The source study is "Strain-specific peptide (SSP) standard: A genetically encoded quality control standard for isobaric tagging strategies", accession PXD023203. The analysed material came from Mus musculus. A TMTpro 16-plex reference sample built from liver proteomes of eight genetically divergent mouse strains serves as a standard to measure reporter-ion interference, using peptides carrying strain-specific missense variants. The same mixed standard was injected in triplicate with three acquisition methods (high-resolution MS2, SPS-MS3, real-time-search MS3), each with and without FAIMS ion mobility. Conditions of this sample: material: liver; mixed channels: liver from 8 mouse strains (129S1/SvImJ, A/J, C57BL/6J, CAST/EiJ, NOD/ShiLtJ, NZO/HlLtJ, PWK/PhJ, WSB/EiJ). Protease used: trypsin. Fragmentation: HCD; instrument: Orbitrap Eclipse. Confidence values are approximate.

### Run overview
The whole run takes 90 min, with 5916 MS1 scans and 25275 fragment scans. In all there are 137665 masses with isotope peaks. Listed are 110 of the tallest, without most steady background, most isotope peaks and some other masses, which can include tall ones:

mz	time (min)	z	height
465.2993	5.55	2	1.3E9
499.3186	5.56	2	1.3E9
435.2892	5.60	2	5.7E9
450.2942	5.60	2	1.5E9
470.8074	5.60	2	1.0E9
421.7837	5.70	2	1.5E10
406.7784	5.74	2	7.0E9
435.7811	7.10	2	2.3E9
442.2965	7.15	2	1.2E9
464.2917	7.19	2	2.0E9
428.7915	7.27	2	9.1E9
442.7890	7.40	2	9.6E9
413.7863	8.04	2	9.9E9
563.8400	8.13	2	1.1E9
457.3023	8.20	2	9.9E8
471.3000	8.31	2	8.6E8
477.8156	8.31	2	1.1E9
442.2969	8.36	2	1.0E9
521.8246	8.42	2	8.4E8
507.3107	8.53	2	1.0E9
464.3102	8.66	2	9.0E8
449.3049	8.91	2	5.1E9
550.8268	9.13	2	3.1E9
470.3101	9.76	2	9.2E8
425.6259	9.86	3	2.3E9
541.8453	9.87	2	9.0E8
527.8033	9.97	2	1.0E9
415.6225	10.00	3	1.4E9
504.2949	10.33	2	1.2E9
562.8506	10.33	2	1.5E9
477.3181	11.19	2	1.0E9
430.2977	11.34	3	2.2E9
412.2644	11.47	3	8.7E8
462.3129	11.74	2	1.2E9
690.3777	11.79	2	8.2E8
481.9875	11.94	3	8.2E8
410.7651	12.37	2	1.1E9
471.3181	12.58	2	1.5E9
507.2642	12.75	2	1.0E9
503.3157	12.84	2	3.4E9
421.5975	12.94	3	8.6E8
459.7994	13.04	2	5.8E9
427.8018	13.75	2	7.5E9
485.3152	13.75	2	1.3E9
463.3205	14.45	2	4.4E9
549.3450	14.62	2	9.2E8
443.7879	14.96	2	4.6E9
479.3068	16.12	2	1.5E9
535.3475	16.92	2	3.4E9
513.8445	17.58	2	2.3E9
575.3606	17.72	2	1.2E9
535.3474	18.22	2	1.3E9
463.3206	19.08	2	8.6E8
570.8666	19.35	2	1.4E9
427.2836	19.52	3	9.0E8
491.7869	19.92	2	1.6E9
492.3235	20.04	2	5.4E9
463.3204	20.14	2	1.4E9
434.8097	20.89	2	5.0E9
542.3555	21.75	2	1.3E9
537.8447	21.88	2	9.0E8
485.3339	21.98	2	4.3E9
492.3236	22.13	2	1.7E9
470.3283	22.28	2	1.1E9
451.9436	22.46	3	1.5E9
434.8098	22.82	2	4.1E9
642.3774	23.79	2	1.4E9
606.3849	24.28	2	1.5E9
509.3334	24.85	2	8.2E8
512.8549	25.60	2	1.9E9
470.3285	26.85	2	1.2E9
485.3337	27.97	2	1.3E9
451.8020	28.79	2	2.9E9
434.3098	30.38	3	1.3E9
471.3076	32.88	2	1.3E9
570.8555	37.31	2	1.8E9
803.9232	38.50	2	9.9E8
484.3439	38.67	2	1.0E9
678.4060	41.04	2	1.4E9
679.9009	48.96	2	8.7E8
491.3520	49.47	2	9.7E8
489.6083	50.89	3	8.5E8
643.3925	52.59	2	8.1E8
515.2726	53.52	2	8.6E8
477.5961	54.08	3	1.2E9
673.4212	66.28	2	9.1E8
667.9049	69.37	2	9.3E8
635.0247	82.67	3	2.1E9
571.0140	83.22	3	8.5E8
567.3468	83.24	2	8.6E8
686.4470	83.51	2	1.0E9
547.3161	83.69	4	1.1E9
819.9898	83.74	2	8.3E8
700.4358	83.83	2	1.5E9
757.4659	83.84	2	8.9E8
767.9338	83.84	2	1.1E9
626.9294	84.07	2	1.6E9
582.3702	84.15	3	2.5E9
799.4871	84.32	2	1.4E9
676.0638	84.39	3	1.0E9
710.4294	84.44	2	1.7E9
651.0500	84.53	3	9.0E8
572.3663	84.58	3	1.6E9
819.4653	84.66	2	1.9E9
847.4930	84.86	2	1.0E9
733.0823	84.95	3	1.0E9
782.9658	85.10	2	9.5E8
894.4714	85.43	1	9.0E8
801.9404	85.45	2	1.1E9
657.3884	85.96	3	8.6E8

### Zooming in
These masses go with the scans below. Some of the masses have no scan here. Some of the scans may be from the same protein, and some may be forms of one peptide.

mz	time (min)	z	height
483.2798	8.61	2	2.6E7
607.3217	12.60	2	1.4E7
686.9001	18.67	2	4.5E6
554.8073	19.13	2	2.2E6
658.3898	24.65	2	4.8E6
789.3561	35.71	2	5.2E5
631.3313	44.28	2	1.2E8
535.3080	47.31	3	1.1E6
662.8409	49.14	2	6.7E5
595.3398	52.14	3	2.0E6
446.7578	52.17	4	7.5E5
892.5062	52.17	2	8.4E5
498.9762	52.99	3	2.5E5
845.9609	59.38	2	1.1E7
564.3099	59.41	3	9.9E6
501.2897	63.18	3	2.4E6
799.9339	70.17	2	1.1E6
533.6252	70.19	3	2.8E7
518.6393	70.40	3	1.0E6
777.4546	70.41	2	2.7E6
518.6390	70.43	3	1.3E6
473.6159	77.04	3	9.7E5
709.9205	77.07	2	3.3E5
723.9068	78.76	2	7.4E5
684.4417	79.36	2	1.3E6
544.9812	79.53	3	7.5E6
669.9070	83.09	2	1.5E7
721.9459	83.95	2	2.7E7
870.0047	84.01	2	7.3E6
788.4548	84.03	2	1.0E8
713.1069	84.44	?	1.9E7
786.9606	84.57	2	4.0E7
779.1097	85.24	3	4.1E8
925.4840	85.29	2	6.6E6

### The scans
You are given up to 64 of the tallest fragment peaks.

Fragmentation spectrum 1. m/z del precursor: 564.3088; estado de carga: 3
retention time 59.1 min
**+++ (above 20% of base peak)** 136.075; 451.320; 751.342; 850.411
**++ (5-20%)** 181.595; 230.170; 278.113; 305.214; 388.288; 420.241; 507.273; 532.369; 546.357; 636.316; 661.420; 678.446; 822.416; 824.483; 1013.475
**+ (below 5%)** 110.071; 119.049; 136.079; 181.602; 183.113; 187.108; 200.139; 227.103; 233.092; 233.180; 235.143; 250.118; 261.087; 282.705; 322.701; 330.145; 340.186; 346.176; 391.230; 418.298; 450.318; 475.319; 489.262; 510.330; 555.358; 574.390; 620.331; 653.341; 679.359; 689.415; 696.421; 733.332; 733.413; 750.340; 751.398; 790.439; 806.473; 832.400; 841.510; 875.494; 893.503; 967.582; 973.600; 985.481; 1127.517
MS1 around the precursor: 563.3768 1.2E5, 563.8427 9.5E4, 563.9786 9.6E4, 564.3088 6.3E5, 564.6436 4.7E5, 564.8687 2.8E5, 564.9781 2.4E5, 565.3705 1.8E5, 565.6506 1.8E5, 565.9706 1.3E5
Best candidate: (+304.21)-DSEDVYNLK(+304.21) (99%)
Protein: Carboxymethylenebutenolidase homolog (Cmbl, Q8R1G2)
Peaks accounted for:
- imm. Y, 136.075
- int(YN-CO), 250.118
- int(YN), 278.113
- y2 2+, 282.705
- cleaved tag, 305.214
- b1, 420.241
- y1, 451.320
- b2-H2O, 489.262
- b2, 507.273
- b3, 636.316
- y3-NH3, 661.420
- y3, 678.446
- b4-H2O, 733.332
- b4, 751.342
- a5, 822.416
- y4-NH3, 824.483
- b5-H2O, 832.400
- y4, 841.510
- b5, 850.411
- a6, 985.481
- b6, 1013.475
- b7, 1127.517

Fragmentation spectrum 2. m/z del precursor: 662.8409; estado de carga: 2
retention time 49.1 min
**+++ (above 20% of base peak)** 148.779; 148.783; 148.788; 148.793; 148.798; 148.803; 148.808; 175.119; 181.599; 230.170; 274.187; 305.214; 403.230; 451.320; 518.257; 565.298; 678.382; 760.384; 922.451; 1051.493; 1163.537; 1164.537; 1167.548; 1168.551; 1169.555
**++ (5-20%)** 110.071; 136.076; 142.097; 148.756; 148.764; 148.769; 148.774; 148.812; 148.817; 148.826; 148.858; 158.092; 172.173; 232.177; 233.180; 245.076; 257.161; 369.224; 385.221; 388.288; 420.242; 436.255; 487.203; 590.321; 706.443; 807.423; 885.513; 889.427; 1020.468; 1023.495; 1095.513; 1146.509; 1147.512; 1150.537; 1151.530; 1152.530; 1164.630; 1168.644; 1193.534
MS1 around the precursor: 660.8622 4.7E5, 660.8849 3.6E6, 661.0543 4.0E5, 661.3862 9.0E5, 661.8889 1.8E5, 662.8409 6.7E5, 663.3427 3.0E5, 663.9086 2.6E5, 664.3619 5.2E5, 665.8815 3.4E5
Best candidate: (+304.21)-MELEDEVR (99%)
Protein: Apolipoprotein B-100 (Apob, E9Q414)
Peaks accounted for:
- y1-NH3, 158.092
- y1, 175.119
- y2-NH3, 257.161
- y2, 274.187
- cleaved tag, 305.214
- y3-H2O, 385.221
- y3, 403.230
- b1, 436.255
- int(ELED), 487.203
- y4, 518.257
- b2, 565.298
- b3, 678.382
- y6, 760.384
- b4, 807.423
- y7, 889.427
- b5, 922.451
- a6, 1023.495
- b6, 1051.493

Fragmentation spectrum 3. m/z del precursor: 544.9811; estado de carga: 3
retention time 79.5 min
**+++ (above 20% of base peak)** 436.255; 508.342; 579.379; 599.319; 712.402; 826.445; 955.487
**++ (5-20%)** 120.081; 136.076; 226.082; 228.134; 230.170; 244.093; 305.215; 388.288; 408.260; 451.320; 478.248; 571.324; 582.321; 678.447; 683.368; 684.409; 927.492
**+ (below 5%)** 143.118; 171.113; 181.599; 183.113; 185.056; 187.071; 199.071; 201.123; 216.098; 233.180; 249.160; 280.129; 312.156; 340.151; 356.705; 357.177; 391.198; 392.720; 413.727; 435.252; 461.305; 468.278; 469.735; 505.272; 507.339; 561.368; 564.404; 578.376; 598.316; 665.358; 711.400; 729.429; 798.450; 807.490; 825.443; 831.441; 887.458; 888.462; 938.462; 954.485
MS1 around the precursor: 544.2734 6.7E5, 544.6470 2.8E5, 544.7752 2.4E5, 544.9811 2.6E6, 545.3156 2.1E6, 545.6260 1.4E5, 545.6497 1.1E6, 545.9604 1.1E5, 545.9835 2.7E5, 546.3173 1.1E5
Best candidate: (+304.21)-MYLNEVAGK(+304.21) (99%)
Protein: Argininosuccinate synthase (Ass1, P16460)
Peaks accounted for:
- imm. Y, 136.076
- int(VA-CO), 143.118
- int(VA), 171.113
- int(NE-CO), 216.098
- int(NE-H2O), 226.082
- int(LN), 228.134
- int(NE), 244.093
- cleaved tag, 305.215
- int(LNE), 357.177
- int(YLN), 391.198
- a1, 408.260
- b1, 436.255
- y1, 451.320
- y2, 508.342
- y3-H2O, 561.368
- a2, 571.324
- y3, 579.379
- b2, 599.319
- y4, 678.447
- a3, 684.409
- b3, 712.402
- a4, 798.450
- y5, 807.490
- b4, 826.445
- a5, 927.492
- b5-NH3, 938.462
- b5, 955.487

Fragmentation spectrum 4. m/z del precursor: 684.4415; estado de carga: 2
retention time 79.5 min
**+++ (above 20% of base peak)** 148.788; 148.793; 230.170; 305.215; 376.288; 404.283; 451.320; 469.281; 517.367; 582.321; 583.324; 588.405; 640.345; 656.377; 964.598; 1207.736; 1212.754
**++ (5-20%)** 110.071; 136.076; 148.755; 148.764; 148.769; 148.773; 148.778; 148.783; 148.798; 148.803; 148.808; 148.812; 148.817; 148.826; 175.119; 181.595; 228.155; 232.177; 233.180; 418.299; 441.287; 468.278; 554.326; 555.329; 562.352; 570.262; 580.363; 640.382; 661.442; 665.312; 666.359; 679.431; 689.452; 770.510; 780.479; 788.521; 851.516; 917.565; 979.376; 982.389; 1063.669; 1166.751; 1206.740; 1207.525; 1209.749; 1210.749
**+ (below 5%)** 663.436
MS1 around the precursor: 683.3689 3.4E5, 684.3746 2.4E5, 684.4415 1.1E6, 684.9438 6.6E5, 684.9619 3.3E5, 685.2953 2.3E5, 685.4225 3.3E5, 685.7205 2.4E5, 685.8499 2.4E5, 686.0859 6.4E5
Best candidate: (+304.21)-VLATVT(+27.99)K(+304.21) (90%)
Protein: Large ribosomal subunit protein eL6 (Rpl6, P47911)
Peaks accounted for:
- cleaved tag, 305.215
- a1, 376.288
- b1, 404.283
- y1, 451.320
- b2, 517.367
- y2-H2O, 562.352
- y2, 580.363
- b3, 588.405
- y3, 679.431
- b4, 689.452
- b5-H2O, 770.510
- y4, 780.479
- b5, 788.521
- y5, 851.516
- b6, 917.565
- y6, 964.598

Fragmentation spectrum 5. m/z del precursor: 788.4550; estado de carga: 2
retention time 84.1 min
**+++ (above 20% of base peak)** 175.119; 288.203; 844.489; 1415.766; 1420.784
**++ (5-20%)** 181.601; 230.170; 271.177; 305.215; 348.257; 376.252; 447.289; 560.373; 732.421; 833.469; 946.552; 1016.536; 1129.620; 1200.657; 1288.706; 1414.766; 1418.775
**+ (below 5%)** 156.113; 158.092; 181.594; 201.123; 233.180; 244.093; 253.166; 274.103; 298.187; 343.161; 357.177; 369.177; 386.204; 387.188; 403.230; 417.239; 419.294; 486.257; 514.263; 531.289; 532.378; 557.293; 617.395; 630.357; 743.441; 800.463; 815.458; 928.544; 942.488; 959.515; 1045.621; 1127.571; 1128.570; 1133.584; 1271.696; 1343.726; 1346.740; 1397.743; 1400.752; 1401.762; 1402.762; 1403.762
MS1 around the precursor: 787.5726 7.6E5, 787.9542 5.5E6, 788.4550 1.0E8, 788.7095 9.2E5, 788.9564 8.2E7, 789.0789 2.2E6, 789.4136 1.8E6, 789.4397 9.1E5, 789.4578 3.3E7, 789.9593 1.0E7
Best candidate: (+304.21)-AAIGDTLVQDIR (99%)
Protein: Phenazine biosynthesis-like domain-containing protein 1 (Pbld1, Q9DCG6) (or a close relative)
Peaks accounted for:
- y1-NH3, 158.092
- y1, 175.119
- int(QD), 244.093
- y2-NH3, 271.177
- int(GDT), 274.103
- y2, 288.203
- cleaved tag, 305.215
- int(VQD), 343.161
- a1, 348.257
- int(QDI), 357.177
- b1, 376.252
- y3-NH3, 386.204
- int(IGDT), 387.188
- y3, 403.230
- a2, 419.294
- b2, 447.289
- y4-NH3, 514.263
- y4, 531.289
- a3, 532.378
- b3, 560.373
- b4, 617.395
- y5, 630.357
- b5, 732.421
- y6, 743.441
- b6-H2O, 815.458
- b6, 833.469
- y7, 844.489
- b7-H2O, 928.544
- y8-NH3, 942.488
- b7, 946.552
- y8, 959.515
- y9, 1016.536
- b8, 1045.621
- y10, 1129.620
- y11, 1200.657
- b10, 1288.706

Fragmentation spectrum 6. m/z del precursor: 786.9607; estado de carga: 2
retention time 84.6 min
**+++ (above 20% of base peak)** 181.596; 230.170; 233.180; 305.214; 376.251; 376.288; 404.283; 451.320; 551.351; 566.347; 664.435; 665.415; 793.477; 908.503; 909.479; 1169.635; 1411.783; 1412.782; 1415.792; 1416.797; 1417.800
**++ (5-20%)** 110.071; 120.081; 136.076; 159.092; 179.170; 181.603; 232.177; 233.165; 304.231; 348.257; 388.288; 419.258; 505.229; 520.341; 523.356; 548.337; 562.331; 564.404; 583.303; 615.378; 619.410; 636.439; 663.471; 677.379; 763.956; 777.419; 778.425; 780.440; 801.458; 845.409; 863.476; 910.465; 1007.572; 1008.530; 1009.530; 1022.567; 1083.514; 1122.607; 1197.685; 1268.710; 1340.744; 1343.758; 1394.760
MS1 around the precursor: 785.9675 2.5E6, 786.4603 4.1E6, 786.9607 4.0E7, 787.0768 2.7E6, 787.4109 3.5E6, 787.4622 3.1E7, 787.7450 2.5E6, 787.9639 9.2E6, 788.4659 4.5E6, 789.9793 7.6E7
Best candidate: (+304.21)-VFIEDVS(+27.99)K(+304.21) (90%)
Protein: Argininosuccinate synthase (Ass1, P16460)
Peaks accounted for:
- imm. F, 120.081
- cleaved tag, 305.214
- a1, 376.288
- b1, 404.283
- y1, 451.320
- int(FIED), 505.229
- a2, 523.356
- y2-H2O, 548.337
- b2, 551.351
- y2, 566.347
- a3, 636.439
- b3, 664.435
- y3, 665.415
- y4, 780.440
- b4, 793.477
- b5, 908.503
- y5, 909.479
- b6, 1007.572
- y6, 1022.567
- b7, 1122.607
- y7, 1169.635

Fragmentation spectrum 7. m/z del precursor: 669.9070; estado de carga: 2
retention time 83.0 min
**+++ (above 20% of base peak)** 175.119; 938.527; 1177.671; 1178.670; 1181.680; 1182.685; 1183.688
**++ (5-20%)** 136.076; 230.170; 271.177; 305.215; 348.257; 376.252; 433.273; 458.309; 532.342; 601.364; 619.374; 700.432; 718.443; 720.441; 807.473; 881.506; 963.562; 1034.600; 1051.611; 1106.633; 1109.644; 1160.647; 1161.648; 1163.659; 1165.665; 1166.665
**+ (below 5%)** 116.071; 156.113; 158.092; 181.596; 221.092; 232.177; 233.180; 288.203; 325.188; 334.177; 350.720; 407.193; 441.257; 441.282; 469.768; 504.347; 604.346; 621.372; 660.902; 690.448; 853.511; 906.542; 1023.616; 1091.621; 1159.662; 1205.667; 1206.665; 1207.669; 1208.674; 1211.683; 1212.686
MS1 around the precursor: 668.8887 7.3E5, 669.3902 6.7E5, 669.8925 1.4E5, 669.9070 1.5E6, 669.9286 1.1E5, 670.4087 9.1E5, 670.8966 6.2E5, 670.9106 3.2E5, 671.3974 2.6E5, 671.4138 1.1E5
Best candidate: (+304.21)-AGVSVYGIIR (99%)
Protein: Carboxymethylenebutenolidase homolog (Cmbl, Q8R1G2)
Peaks accounted for:
- imm. Y, 136.076
- y1-NH3, 158.092
- y1, 175.119
- y2-NH3, 271.177
- y2, 288.203
- cleaved tag, 305.215
- int(YGI), 334.177
- a1, 348.257
- b1, 376.252
- int(SVYG), 407.193
- b2, 433.273
- y4-NH3, 441.282
- y4, 458.309
- a3, 504.347
- b3, 532.342
- b4-H2O, 601.364
- y5-NH3, 604.346
- b4, 619.374
- y5, 621.372
- prec-H2O 2+, 660.902
- a5, 690.448
- b5-H2O, 700.432
- b5, 718.443
- y6, 720.441
- y7, 807.473
- a6, 853.511
- b6, 881.506
- y8, 906.542
- b7, 938.527
- y9, 963.562
- a8, 1023.616
- b8, 1051.611

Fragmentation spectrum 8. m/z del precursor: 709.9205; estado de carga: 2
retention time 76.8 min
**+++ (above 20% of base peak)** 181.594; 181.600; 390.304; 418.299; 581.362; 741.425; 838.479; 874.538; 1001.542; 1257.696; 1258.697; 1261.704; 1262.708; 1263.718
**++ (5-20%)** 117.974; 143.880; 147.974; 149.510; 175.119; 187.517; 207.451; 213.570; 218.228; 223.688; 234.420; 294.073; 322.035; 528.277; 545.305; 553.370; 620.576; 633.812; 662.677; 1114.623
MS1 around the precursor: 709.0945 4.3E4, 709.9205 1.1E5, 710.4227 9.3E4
Best candidate: (+304.21)-IYPPVPSVSR (99%)
Protein: Cytochrome P450 4A12A (Cyp4a12a, Q91WL5) (or a close relative)
Peaks accounted for:
- y1, 175.119
- a1, 390.304
- b1, 418.299
- y5-NH3, 528.277
- y5, 545.305
- a2, 553.370
- b2, 581.362
- y7, 741.425
- y8, 838.479
- b5, 874.538
- y9, 1001.542

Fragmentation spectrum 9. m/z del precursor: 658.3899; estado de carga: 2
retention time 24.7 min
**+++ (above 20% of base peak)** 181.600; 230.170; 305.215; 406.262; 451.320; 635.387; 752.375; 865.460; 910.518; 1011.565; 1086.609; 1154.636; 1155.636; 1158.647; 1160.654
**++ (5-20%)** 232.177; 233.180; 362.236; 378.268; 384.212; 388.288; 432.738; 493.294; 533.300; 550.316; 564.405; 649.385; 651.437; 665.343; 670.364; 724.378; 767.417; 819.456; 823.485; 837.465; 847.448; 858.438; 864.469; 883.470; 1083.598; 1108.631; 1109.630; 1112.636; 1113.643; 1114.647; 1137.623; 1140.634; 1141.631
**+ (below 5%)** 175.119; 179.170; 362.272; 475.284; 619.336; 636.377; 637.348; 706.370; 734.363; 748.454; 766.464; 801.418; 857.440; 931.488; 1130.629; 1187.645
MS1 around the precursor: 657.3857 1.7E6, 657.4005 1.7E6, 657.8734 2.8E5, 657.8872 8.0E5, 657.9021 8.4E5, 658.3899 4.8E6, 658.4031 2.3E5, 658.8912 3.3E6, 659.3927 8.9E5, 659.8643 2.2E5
Best candidate: (+304.21)-TSGS(+27.99)SIK(+304.21) (65%); else (+304.21)-TSGSS(+27.99)IK(+304.21) (25%)
Protein: ATP synthase F(1) complex subunit epsilon, mitochondrial (Atp5f1e, P56382)
Fragments explained for the leading candidate:
- cleaved tag, 305.215
- a1, 378.268
- b1, 406.262
- y1, 451.320
- b2-H2O, 475.284
- b2, 493.294
- b3, 550.316
- y2, 564.405
- a4, 637.348
- prec-H2O 2+, 649.385
- y3, 651.437
- b4, 665.343
- a5, 724.378
- b5-H2O, 734.363
- y4-H2O, 748.454
- b5, 752.375
- y4, 766.464
- y5, 823.485
- a6, 837.465
- b6-H2O, 847.448
- b6, 865.460
- y6, 910.518

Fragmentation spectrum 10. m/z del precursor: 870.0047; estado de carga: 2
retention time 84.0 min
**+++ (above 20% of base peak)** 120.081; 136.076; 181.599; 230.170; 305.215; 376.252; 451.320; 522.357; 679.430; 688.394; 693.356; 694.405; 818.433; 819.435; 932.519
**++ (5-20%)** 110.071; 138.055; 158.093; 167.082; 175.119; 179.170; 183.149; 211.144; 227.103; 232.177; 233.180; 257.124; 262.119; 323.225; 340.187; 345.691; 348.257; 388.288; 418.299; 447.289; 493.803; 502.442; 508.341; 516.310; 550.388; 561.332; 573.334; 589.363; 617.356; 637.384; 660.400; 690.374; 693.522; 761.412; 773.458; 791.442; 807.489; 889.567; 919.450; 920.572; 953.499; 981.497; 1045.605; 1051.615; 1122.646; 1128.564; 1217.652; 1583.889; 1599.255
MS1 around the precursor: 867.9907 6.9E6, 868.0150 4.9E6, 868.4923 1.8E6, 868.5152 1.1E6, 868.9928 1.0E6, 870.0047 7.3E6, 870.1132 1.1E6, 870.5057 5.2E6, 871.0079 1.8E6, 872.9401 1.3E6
Best candidate: (+304.21)-PNTAMLLGDAK(+304.21) (99%)
Protein: NAD(P) transhydrogenase, mitochondrial (Nnt, Q61941)
Peaks accounted for:
- cleaved tag, 305.215
- y1, 451.320
- b2, 516.310
- y2, 522.357
- a3, 589.363
- b3, 617.356
- y3, 637.384
- a4, 660.400
- b4, 688.394
- y4, 694.405
- a5, 791.442
- y5, 807.489
- b5, 819.435
- y6, 920.572
- b6, 932.519
- b7, 1045.605
- y7, 1051.615
- y8, 1122.646
- b9, 1217.652

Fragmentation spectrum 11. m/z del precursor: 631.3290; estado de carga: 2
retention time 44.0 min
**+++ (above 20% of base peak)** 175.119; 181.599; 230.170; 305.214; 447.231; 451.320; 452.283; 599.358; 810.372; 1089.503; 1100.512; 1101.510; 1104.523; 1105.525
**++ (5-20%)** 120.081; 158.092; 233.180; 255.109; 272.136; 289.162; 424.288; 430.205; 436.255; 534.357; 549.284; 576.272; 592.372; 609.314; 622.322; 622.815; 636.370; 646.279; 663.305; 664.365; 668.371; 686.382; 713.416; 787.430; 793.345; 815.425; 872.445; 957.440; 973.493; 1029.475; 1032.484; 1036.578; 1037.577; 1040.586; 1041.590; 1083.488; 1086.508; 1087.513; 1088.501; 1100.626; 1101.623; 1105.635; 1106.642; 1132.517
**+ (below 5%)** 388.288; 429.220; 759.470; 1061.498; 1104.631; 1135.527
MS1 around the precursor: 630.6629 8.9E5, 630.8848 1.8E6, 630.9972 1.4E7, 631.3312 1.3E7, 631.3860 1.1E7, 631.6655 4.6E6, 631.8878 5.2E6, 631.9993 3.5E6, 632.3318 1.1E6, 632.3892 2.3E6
Best candidate: (+304.21)-FFSEGTNR (99%)
Protein: Apolipoprotein B-100 (Apob, E9Q414)
Peaks accounted for:
- imm. F, 120.081
- y1-NH3, 158.092
- y1, 175.119
- y2-NH3, 272.136
- y2, 289.162
- cleaved tag, 305.214
- a1, 424.288
- y4-H2O, 429.220
- y4-NH3, 430.205
- y4, 447.231
- b1, 452.283
- y5, 576.272
- prec-H2O 2+, 622.322
- prec-NH3 2+, 622.815
- y6-NH3, 646.279
- y6, 663.305
- b3-H2O, 668.371
- b3, 686.382
- a4, 787.430
- y7-NH3, 793.345
- y7, 810.372
- b4, 815.425
- b5, 872.445
- b6, 973.493

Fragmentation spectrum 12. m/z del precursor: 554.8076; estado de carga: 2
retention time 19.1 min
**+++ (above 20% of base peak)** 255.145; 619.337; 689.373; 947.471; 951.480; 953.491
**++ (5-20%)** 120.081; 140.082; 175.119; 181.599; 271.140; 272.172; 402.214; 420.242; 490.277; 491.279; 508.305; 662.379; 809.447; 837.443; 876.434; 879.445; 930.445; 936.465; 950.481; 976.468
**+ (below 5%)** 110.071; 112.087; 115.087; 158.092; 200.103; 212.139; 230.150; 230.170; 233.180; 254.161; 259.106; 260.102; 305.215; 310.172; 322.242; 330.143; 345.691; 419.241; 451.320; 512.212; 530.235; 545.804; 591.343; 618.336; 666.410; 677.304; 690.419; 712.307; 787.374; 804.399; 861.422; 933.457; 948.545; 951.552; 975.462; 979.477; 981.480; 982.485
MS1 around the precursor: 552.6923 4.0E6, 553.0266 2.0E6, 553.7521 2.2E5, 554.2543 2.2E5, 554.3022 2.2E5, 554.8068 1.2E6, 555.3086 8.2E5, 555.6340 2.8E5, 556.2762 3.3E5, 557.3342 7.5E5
Best candidate: (+304.21)-DAQAFPR (99%)
Protein: Pyridine nucleotide-disulfide oxidoreductase domain-containing protein 2 (Pyroxd2, B9EIT1)
Peaks accounted for:
- imm. R-NH3, 112.087
- imm. F, 120.081
- y1-NH3, 158.092
- y1, 175.119
- int(AQ), 200.103
- y2-H2O, 254.161
- y2-NH3, 255.145
- int(AQA), 271.140
- y2, 272.172
- cleaved tag, 305.215
- y3-NH3, 402.214
- y3, 419.241
- b1, 420.242
- y4, 490.277
- b2, 491.279
- prec-H2O 2+, 545.804
- a3, 591.343
- y5, 618.336
- b3, 619.337
- y6, 689.373
- a5, 809.447
- b5, 837.443

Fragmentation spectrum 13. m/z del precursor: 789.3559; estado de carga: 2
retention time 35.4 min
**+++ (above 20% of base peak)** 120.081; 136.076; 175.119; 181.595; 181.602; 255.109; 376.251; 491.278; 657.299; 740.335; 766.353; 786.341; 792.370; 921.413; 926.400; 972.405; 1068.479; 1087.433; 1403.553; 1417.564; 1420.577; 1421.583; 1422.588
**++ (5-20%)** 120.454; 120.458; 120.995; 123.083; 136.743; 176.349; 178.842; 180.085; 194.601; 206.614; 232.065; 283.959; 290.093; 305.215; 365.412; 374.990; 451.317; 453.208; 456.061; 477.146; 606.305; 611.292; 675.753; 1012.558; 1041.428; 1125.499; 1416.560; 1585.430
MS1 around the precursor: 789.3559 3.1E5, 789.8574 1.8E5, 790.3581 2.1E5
Best candidate: (+304.21)-ADDADEFGYS(+27.99)R (90%)
Protein: Staphylococcal nuclease domain-containing protein 1 (Snd1, Q78PY7)
Peaks accounted for:
- imm. F, 120.081
- imm. Y, 136.076
- y1, 175.119
- cleaved tag, 305.215
- b1, 376.251
- y3, 453.208
- b2, 491.278
- b3, 606.305
- y5, 657.299
- y6, 786.341
- b5, 792.370
- b6, 921.413
- y8, 972.405
- b7, 1068.479
- y9, 1087.433
- b8, 1125.499

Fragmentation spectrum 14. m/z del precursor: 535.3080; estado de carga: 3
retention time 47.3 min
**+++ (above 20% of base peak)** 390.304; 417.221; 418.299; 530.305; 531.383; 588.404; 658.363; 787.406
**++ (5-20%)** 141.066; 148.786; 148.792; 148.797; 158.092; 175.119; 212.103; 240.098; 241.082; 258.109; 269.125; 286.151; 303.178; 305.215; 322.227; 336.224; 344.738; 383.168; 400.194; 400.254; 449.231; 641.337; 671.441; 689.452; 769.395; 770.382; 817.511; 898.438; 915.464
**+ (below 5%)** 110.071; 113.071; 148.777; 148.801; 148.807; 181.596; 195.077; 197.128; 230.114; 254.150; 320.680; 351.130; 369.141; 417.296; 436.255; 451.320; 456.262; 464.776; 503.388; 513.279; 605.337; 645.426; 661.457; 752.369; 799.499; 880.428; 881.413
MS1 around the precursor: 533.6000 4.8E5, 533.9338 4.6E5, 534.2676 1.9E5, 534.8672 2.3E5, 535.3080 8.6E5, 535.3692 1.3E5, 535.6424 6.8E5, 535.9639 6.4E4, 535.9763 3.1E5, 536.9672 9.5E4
Best candidate: (+304.21)-IIGTQEQLNQR (99%)
Protein: Spectrin beta chain (Sptbn2, Q68FG2)
Peaks accounted for:
- y1-NH3, 158.092
- y1, 175.119
- int(TQ-H2O), 212.103
- int(TQ), 230.114
- int(QE-H2O), 240.098
- int(QE), 258.109
- y2-NH3, 286.151
- y2, 303.178
- cleaved tag, 305.215
- a1, 390.304
- y3-NH3, 400.194
- y3, 417.221
- b1, 418.299
- y7-H2O 2+, 449.231
- a2, 503.388
- y4-NH3, 513.279
- y4, 530.305
- b2, 531.383
- b3, 588.404
- y5-NH3, 641.337
- y5, 658.363
- a4, 661.457
- b4-H2O, 671.441
- b4, 689.452
- y6-H2O, 769.395
- y6-NH3, 770.382
- y6, 787.406
- b5-H2O, 799.499
- b5, 817.511
- y7-NH3, 898.438
- y7, 915.464

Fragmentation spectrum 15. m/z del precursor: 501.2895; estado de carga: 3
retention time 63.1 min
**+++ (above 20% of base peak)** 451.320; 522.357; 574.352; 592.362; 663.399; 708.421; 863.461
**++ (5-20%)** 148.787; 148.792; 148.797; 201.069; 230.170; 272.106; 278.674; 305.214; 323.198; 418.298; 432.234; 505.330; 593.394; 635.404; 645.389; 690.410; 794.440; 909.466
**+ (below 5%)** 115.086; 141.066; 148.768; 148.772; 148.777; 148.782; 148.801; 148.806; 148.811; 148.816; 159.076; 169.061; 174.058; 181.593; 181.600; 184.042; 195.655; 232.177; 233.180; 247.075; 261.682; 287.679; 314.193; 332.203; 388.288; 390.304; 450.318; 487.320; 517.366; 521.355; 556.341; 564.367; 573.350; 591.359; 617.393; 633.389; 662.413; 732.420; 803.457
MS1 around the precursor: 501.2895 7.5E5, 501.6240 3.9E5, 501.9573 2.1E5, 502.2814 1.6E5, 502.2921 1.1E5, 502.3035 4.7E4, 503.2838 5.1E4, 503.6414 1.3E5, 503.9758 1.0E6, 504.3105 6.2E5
Best candidate: (+304.21)-LSSAMS(+27.99)AAK(+304.21) (90%)
Protein: Malate dehydrogenase, cytoplasmic (Mdh1, P14152)
Peaks accounted for:
- int(SA-H2O), 141.066
- int(SA), 159.076
- int(MS(+27.99)), 247.075
- y2 2+, 261.682
- cleaved tag, 305.214
- a1, 390.304
- b1, 418.298
- y1, 451.320
- b2-H2O, 487.320
- b2, 505.330
- y2, 522.357
- a3, 564.367
- b3-H2O, 574.352
- b3, 592.362
- y3, 593.394
- a4, 635.404
- b4-H2O, 645.389
- b4, 663.399
- y4-H2O, 690.410
- y4, 708.421
- b5, 794.440
- b6, 909.466

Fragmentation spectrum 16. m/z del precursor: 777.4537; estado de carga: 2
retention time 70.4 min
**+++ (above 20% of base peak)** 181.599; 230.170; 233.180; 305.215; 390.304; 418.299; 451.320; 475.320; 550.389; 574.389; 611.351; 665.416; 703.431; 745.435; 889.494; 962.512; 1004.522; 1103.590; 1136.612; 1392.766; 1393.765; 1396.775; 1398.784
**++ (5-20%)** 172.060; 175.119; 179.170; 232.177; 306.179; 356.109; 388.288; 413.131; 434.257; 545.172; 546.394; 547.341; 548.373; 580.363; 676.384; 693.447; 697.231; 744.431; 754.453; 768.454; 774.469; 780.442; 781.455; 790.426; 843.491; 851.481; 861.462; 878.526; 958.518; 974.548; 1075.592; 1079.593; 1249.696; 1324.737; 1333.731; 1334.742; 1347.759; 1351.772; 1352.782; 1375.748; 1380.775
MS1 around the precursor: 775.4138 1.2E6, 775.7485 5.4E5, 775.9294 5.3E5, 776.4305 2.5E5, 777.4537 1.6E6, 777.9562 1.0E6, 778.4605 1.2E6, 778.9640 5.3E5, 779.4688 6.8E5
Best candidate: (+304.21)-LGVT(+27.99)ADDVK(+304.21) (90%)
Protein: Malate dehydrogenase, cytoplasmic (Mdh1, P14152)
Peaks accounted for:
- cleaved tag, 305.215
- a1, 390.304
- b1, 418.299
- y1, 451.320
- b2, 475.320
- a3, 546.394
- y2, 550.389
- b3, 574.389
- y3, 665.416
- b4, 703.431
- prec-H2O 2+, 768.454
- b5, 774.469
- y4, 780.442
- y4 isotope, 781.455
- y5, 851.481
- b6, 889.494
- y6-H2O, 962.512
- b7, 1004.522
- a8, 1075.592
- y7, 1079.593
- b8, 1103.590
- y8, 1136.612

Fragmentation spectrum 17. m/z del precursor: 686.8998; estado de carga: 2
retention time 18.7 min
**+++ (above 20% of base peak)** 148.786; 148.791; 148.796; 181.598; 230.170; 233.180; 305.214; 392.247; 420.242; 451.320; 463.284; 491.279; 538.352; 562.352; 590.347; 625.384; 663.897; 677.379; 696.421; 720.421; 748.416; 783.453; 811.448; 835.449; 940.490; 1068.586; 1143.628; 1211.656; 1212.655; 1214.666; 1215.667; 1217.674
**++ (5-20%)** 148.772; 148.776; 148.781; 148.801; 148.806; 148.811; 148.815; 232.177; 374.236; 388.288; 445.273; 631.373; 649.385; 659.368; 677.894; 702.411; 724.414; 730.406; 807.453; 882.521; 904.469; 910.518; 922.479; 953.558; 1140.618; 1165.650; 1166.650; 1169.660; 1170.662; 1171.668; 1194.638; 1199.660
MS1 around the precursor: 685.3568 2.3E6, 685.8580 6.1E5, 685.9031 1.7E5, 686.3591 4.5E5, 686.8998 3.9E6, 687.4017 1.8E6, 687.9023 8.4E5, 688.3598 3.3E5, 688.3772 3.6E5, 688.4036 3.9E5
Best candidate: (+304.21)-S(+27.99)AVSASSK(+304.21) (40%); else (+304.21)-SAVS(+27.99)ASSK(+304.21) (40%)
Protein: Cytochrome b-c1 complex subunit 7 (Uqcrb, Q9D855)
Fragments explained for the leading candidate:
- cleaved tag, 305.214
- a1, 392.247
- b1, 420.242
- y1, 451.320
- a2, 463.284
- b2, 491.279
- y2, 538.352
- a3, 562.352
- b3, 590.347
- y3, 625.384
- a4, 649.385
- b4-H2O, 659.368
- b4, 677.379
- prec-H2O 2+, 677.894
- y4, 696.421
- a5, 720.421
- b5-H2O, 730.406
- b5, 748.416
- y5, 783.453
- a6, 807.453
- b6, 835.449
- y6, 882.521
- b7-H2O, 904.469
- b7, 922.479
- y7, 953.558

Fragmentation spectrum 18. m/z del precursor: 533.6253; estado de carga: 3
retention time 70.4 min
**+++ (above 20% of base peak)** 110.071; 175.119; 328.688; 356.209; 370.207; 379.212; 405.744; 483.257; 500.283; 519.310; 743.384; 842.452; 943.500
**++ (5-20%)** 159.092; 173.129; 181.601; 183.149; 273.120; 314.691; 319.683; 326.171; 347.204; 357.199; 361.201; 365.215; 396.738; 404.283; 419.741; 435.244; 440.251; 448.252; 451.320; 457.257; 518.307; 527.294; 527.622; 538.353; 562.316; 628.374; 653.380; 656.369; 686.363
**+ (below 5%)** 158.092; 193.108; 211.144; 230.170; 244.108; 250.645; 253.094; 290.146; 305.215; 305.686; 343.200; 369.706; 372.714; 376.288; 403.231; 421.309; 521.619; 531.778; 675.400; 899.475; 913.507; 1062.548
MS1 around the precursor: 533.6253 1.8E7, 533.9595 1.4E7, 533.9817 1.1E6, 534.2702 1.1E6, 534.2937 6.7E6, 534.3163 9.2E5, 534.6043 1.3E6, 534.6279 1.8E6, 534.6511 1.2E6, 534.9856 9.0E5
Best candidate: (+304.21)-VDHTVGWPLDR (99%)
Protein: Electron transfer flavoprotein-ubiquinone oxidoreductase, mitochondrial (Etfdh, Q921G7)
Peaks accounted for:
- imm. H, 110.071
- y1-NH3, 158.092
- imm. W, 159.092
- y1, 175.119
- int(PL-CO), 183.149
- int(PL), 211.144
- int(GW), 244.108
- y4 2+, 250.645
- int(DH), 253.094
- y2-NH3, 273.120
- y2, 290.146
- cleaved tag, 305.215
- b3-H2O 2+, 319.683
- int(PLD), 326.171
- b3 2+, 328.688
- b4-H2O 2+, 370.207
- a1, 376.288
- b4 2+, 379.212
- y3, 403.231
- b1, 404.283
- b5-H2O 2+, 419.741
- b6-H2O 2+, 448.252
- b6 2+, 457.257
- y4-NH3, 483.257
- y4, 500.283
- b2, 519.310
- prec-H2O 3+, 527.622
- y9-H2O 2+, 531.778
- a3, 628.374
- b3, 656.369
- y5, 686.363
- y6, 743.384
- y7, 842.452
- b6, 913.507
- y8, 943.500
- y9-H2O, 1062.548

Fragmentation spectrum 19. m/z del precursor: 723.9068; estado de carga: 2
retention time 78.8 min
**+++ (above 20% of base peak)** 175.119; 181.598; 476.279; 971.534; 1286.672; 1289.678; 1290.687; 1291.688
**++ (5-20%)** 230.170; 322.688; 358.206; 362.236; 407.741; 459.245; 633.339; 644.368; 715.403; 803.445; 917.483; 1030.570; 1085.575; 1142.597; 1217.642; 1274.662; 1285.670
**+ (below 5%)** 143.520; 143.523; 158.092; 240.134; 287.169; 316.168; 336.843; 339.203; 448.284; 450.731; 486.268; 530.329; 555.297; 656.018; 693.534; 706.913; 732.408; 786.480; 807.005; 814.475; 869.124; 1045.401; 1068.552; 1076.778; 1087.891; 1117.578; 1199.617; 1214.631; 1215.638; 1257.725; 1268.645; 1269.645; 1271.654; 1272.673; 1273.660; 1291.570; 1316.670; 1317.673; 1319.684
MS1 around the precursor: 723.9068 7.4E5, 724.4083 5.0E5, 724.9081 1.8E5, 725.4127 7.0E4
Best candidate: (+304.21)-GNPAAVCLLER (99%)
Protein: Phenazine biosynthesis-like domain-containing protein 1 (Pbld1, Q9DCG6) (or a close relative)
Peaks accounted for:
- y1-NH3, 158.092
- y1, 175.119
- int(PAA), 240.134
- int(VCL), 316.168
- int(PAAV), 339.203
- b1, 362.236
- a2, 448.284
- b2, 476.279
- y9 2+, 486.268
- y4, 530.329
- int(PAAVCL), 555.297
- y5, 633.339
- b4, 644.368
- b5, 715.403
- y6, 732.408
- a6, 786.480
- y7, 803.445
- b6, 814.475
- b7, 917.483
- y9, 971.534
- b8, 1030.570
- y10-NH3, 1068.552
- y10, 1085.575

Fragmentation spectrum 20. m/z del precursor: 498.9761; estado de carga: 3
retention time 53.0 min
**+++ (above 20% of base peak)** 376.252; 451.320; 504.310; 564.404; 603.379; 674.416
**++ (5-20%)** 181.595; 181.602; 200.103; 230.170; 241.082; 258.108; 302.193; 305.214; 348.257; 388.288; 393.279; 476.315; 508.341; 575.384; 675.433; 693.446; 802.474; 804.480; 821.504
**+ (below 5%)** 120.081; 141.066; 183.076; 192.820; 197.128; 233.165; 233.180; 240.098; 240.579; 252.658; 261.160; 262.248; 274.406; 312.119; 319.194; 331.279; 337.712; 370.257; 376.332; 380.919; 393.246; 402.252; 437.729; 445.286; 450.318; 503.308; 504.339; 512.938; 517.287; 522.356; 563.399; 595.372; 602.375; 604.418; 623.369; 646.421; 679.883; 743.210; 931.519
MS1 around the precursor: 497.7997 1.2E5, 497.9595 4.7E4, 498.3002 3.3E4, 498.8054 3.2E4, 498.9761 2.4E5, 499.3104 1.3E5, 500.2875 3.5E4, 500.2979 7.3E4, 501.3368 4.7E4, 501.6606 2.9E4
Best candidate: (+304.21)-AQVAQELK(+304.21) (99%)
Protein: Mitochondrial ubiquitin ligase activator of NFKB 1 (Mul1, Q8VCM5)
Peaks accounted for:
- int(AQ), 200.103
- int(QE-H2O), 240.098
- int(QE), 258.108
- cleaved tag, 305.214
- a1, 348.257
- b1, 376.252
- y4-H2O 2+, 402.252
- y1, 451.320
- a2, 476.315
- b2, 504.310
- y2, 564.404
- a3, 575.384
- b3, 603.379
- a4, 646.421
- b4, 674.416
- y3-H2O, 675.433
- y3, 693.446
- b5, 802.474
- y4-NH3, 804.480
- y4, 821.504
- b6, 931.519

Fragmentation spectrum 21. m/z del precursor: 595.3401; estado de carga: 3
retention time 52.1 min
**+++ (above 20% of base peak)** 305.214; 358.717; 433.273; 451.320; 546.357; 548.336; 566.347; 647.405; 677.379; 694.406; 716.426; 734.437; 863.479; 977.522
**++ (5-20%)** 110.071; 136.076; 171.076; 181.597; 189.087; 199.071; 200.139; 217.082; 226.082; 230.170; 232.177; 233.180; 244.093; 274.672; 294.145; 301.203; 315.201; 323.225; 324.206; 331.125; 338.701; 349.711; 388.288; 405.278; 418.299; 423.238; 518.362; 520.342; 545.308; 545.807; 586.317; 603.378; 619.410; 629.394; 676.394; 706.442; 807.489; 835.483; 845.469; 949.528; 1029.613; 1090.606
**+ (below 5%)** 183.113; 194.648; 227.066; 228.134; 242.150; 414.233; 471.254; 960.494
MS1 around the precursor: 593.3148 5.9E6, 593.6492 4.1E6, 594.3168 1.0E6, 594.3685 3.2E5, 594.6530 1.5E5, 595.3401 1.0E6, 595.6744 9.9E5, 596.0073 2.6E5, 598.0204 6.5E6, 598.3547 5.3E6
Best candidate: (+304.21)-QLTSENLQS(+27.99)K(+304.21) (90%)
Protein: Electron transfer flavoprotein-ubiquinone oxidoreductase, mitochondrial (Etfdh, Q921G7)
Peaks accounted for:
- int(TS-H2O), 171.076
- int(TS), 189.087
- int(SE-H2O), 199.071
- int(NL-CO), 200.139
- int(SE), 217.082
- int(EN-H2O), 226.082
- int(NL), 228.134
- int(LQ), 242.150
- int(EN), 244.093
- y2-H2O 2+, 274.672
- cleaved tag, 305.214
- int(SEN), 331.125
- y3-H2O 2+, 338.701
- a1, 405.278
- b1, 433.273
- y1, 451.320
- a2, 518.362
- b2, 546.357
- y2-H2O, 548.336
- y2, 566.347
- a3, 619.410
- b3-H2O, 629.394
- b3, 647.405
- y3-H2O, 676.394
- y3-NH3, 677.379
- y3, 694.406
- a4, 706.442
- b4-H2O, 716.426
- b4, 734.437
- y4, 807.489
- a5, 835.483
- b5-H2O, 845.469
- b5, 863.479
- a6, 949.528
- b6-NH3, 960.494
- b6, 977.522
- b7, 1090.606

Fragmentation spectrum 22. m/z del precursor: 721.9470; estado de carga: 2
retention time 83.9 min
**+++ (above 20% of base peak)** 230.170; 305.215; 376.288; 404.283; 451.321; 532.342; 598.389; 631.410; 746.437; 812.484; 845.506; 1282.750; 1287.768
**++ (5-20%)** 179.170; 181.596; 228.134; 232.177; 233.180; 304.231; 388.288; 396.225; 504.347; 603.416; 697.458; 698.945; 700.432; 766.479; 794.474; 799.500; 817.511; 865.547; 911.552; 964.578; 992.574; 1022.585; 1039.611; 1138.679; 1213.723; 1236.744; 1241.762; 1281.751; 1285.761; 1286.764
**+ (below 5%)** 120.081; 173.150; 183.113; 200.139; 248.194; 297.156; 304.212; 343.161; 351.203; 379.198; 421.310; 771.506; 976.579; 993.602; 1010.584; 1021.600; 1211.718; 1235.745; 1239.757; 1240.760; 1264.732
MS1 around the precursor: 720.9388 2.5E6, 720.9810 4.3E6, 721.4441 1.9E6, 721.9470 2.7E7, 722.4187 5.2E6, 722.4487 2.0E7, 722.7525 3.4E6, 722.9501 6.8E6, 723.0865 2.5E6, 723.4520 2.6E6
Best candidate: (+304.21)-VQVS(+27.99)VFK(+304.21) (90%)
Protein: Argininosuccinate synthase (Ass1, P16460)
Peaks accounted for:
- imm. F, 120.081
- int(QV-CO), 200.139
- int(QV), 228.134
- cleaved tag, 305.215
- int(QVS(+27.99)), 343.161
- a1, 376.288
- b1, 404.283
- y1, 451.321
- a2, 504.347
- b2, 532.342
- y2, 598.389
- a3, 603.416
- b3, 631.410
- y3, 697.458
- b4, 746.437
- y4-H2O, 794.474
- y4, 812.484
- a5, 817.511
- b5, 845.506
- y5, 911.552
- a6, 964.578
- b6, 992.574
- y6-H2O, 1021.600
- y6-NH3, 1022.585
- y6, 1039.611

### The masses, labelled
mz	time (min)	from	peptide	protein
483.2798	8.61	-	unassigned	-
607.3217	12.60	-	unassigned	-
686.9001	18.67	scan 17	(+304.21)-S(+27.99)AVSASSK(+304.21) (site uncertain)	Uqcrb
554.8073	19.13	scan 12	(+304.21)-DAQAFPR	Pyroxd2
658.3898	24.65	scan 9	(+304.21)-TSGS(+27.99)SIK(+304.21) (site uncertain)	Atp5f1e
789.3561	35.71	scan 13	(+304.21)-ADDADEFGYS(+27.99)R	Snd1
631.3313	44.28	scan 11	(+304.21)-FFSEGTNR	Apob
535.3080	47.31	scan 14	(+304.21)-IIGTQEQLNQR	Sptbn2
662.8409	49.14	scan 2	(+304.21)-MELEDEVR	Apob
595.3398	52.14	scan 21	(+304.21)-QLTSENLQS(+27.99)K(+304.21)	Etfdh
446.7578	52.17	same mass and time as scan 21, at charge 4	(+304.21)-QLTSENLQS(+27.99)K(+304.21)	Etfdh
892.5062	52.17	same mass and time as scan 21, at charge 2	(+304.21)-QLTSENLQS(+27.99)K(+304.21)	Etfdh
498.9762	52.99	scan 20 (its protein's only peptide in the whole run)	(+304.21)-AQVAQELK(+304.21)	Mul1 (rests on one peptide)
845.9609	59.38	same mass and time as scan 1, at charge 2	(+304.21)-DSEDVYNLK(+304.21)	Cmbl
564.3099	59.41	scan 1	(+304.21)-DSEDVYNLK(+304.21)	Cmbl
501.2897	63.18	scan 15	(+304.21)-LSSAMS(+27.99)AAK(+304.21)	Mdh1
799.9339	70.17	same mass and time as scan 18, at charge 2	(+304.21)-VDHTVGWPLDR	Etfdh
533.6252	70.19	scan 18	(+304.21)-VDHTVGWPLDR	Etfdh
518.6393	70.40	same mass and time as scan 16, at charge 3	(+304.21)-LGVT(+27.99)ADDVK(+304.21)	Mdh1
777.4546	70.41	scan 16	(+304.21)-LGVT(+27.99)ADDVK(+304.21)	Mdh1
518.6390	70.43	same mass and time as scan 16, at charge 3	(+304.21)-LGVT(+27.99)ADDVK(+304.21)	Mdh1
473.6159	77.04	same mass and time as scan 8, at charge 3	(+304.21)-IYPPVPSVSR	Cyp4a12a (or a close relative)
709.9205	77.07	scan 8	(+304.21)-IYPPVPSVSR	Cyp4a12a (or a close relative)
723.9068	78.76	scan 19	(+304.21)-GNPAAVCLLER	Pbld1 (or a close relative)
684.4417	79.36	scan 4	(+304.21)-VLATVT(+27.99)K(+304.21)	Rpl6
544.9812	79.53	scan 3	(+304.21)-MYLNEVAGK(+304.21)	Ass1
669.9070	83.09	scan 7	(+304.21)-AGVSVYGIIR	Cmbl
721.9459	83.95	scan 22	(+304.21)-VQVS(+27.99)VFK(+304.21)	Ass1
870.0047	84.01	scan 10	(+304.21)-PNTAMLLGDAK(+304.21)	Nnt
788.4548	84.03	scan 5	(+304.21)-AAIGDTLVQDIR	Pbld1 (or a close relative)
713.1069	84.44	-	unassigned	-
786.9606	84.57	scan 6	(+304.21)-VFIEDVS(+27.99)K(+304.21)	Ass1
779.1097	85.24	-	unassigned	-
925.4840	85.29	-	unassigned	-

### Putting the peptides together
- Scans 1 and 7: 2 peptides of Carboxymethylenebutenolidase homolog (Cmbl, Q8R1G2). These scans cover residues 150-168 of its 245 residues.
- Scans 2 and 11: 2 peptides of Apolipoprotein B-100 (Apob, E9Q414). These scans cover residues 298-305 and 534-541 of its 4505 residues.
- Scans 3, 6 and 22: 3 peptides of Argininosuccinate synthase (Ass1, P16460). These scans cover residues 59-66, 252-260 and 349-355 of its 412 residues.
- Scans 5 and 19: 2 peptides of Phenazine biosynthesis-like domain-containing protein 1 (Pbld1, Q9DCG6). These scans cover residues 18-28 and 142-153 of its 288 residues. Each could also come from a close relative.
- Scans 15 and 16: 2 peptides of Malate dehydrogenase, cytoplasmic (Mdh1, P14152). These scans cover residues 171-179 and 240-248 of its 334 residues.
- Scans 18 and 21: 2 peptides of Electron transfer flavoprotein-ubiquinone oxidoreductase, mitochondrial (Etfdh, Q921G7). These scans cover residues 290-300 and 416-425 of its 616 residues.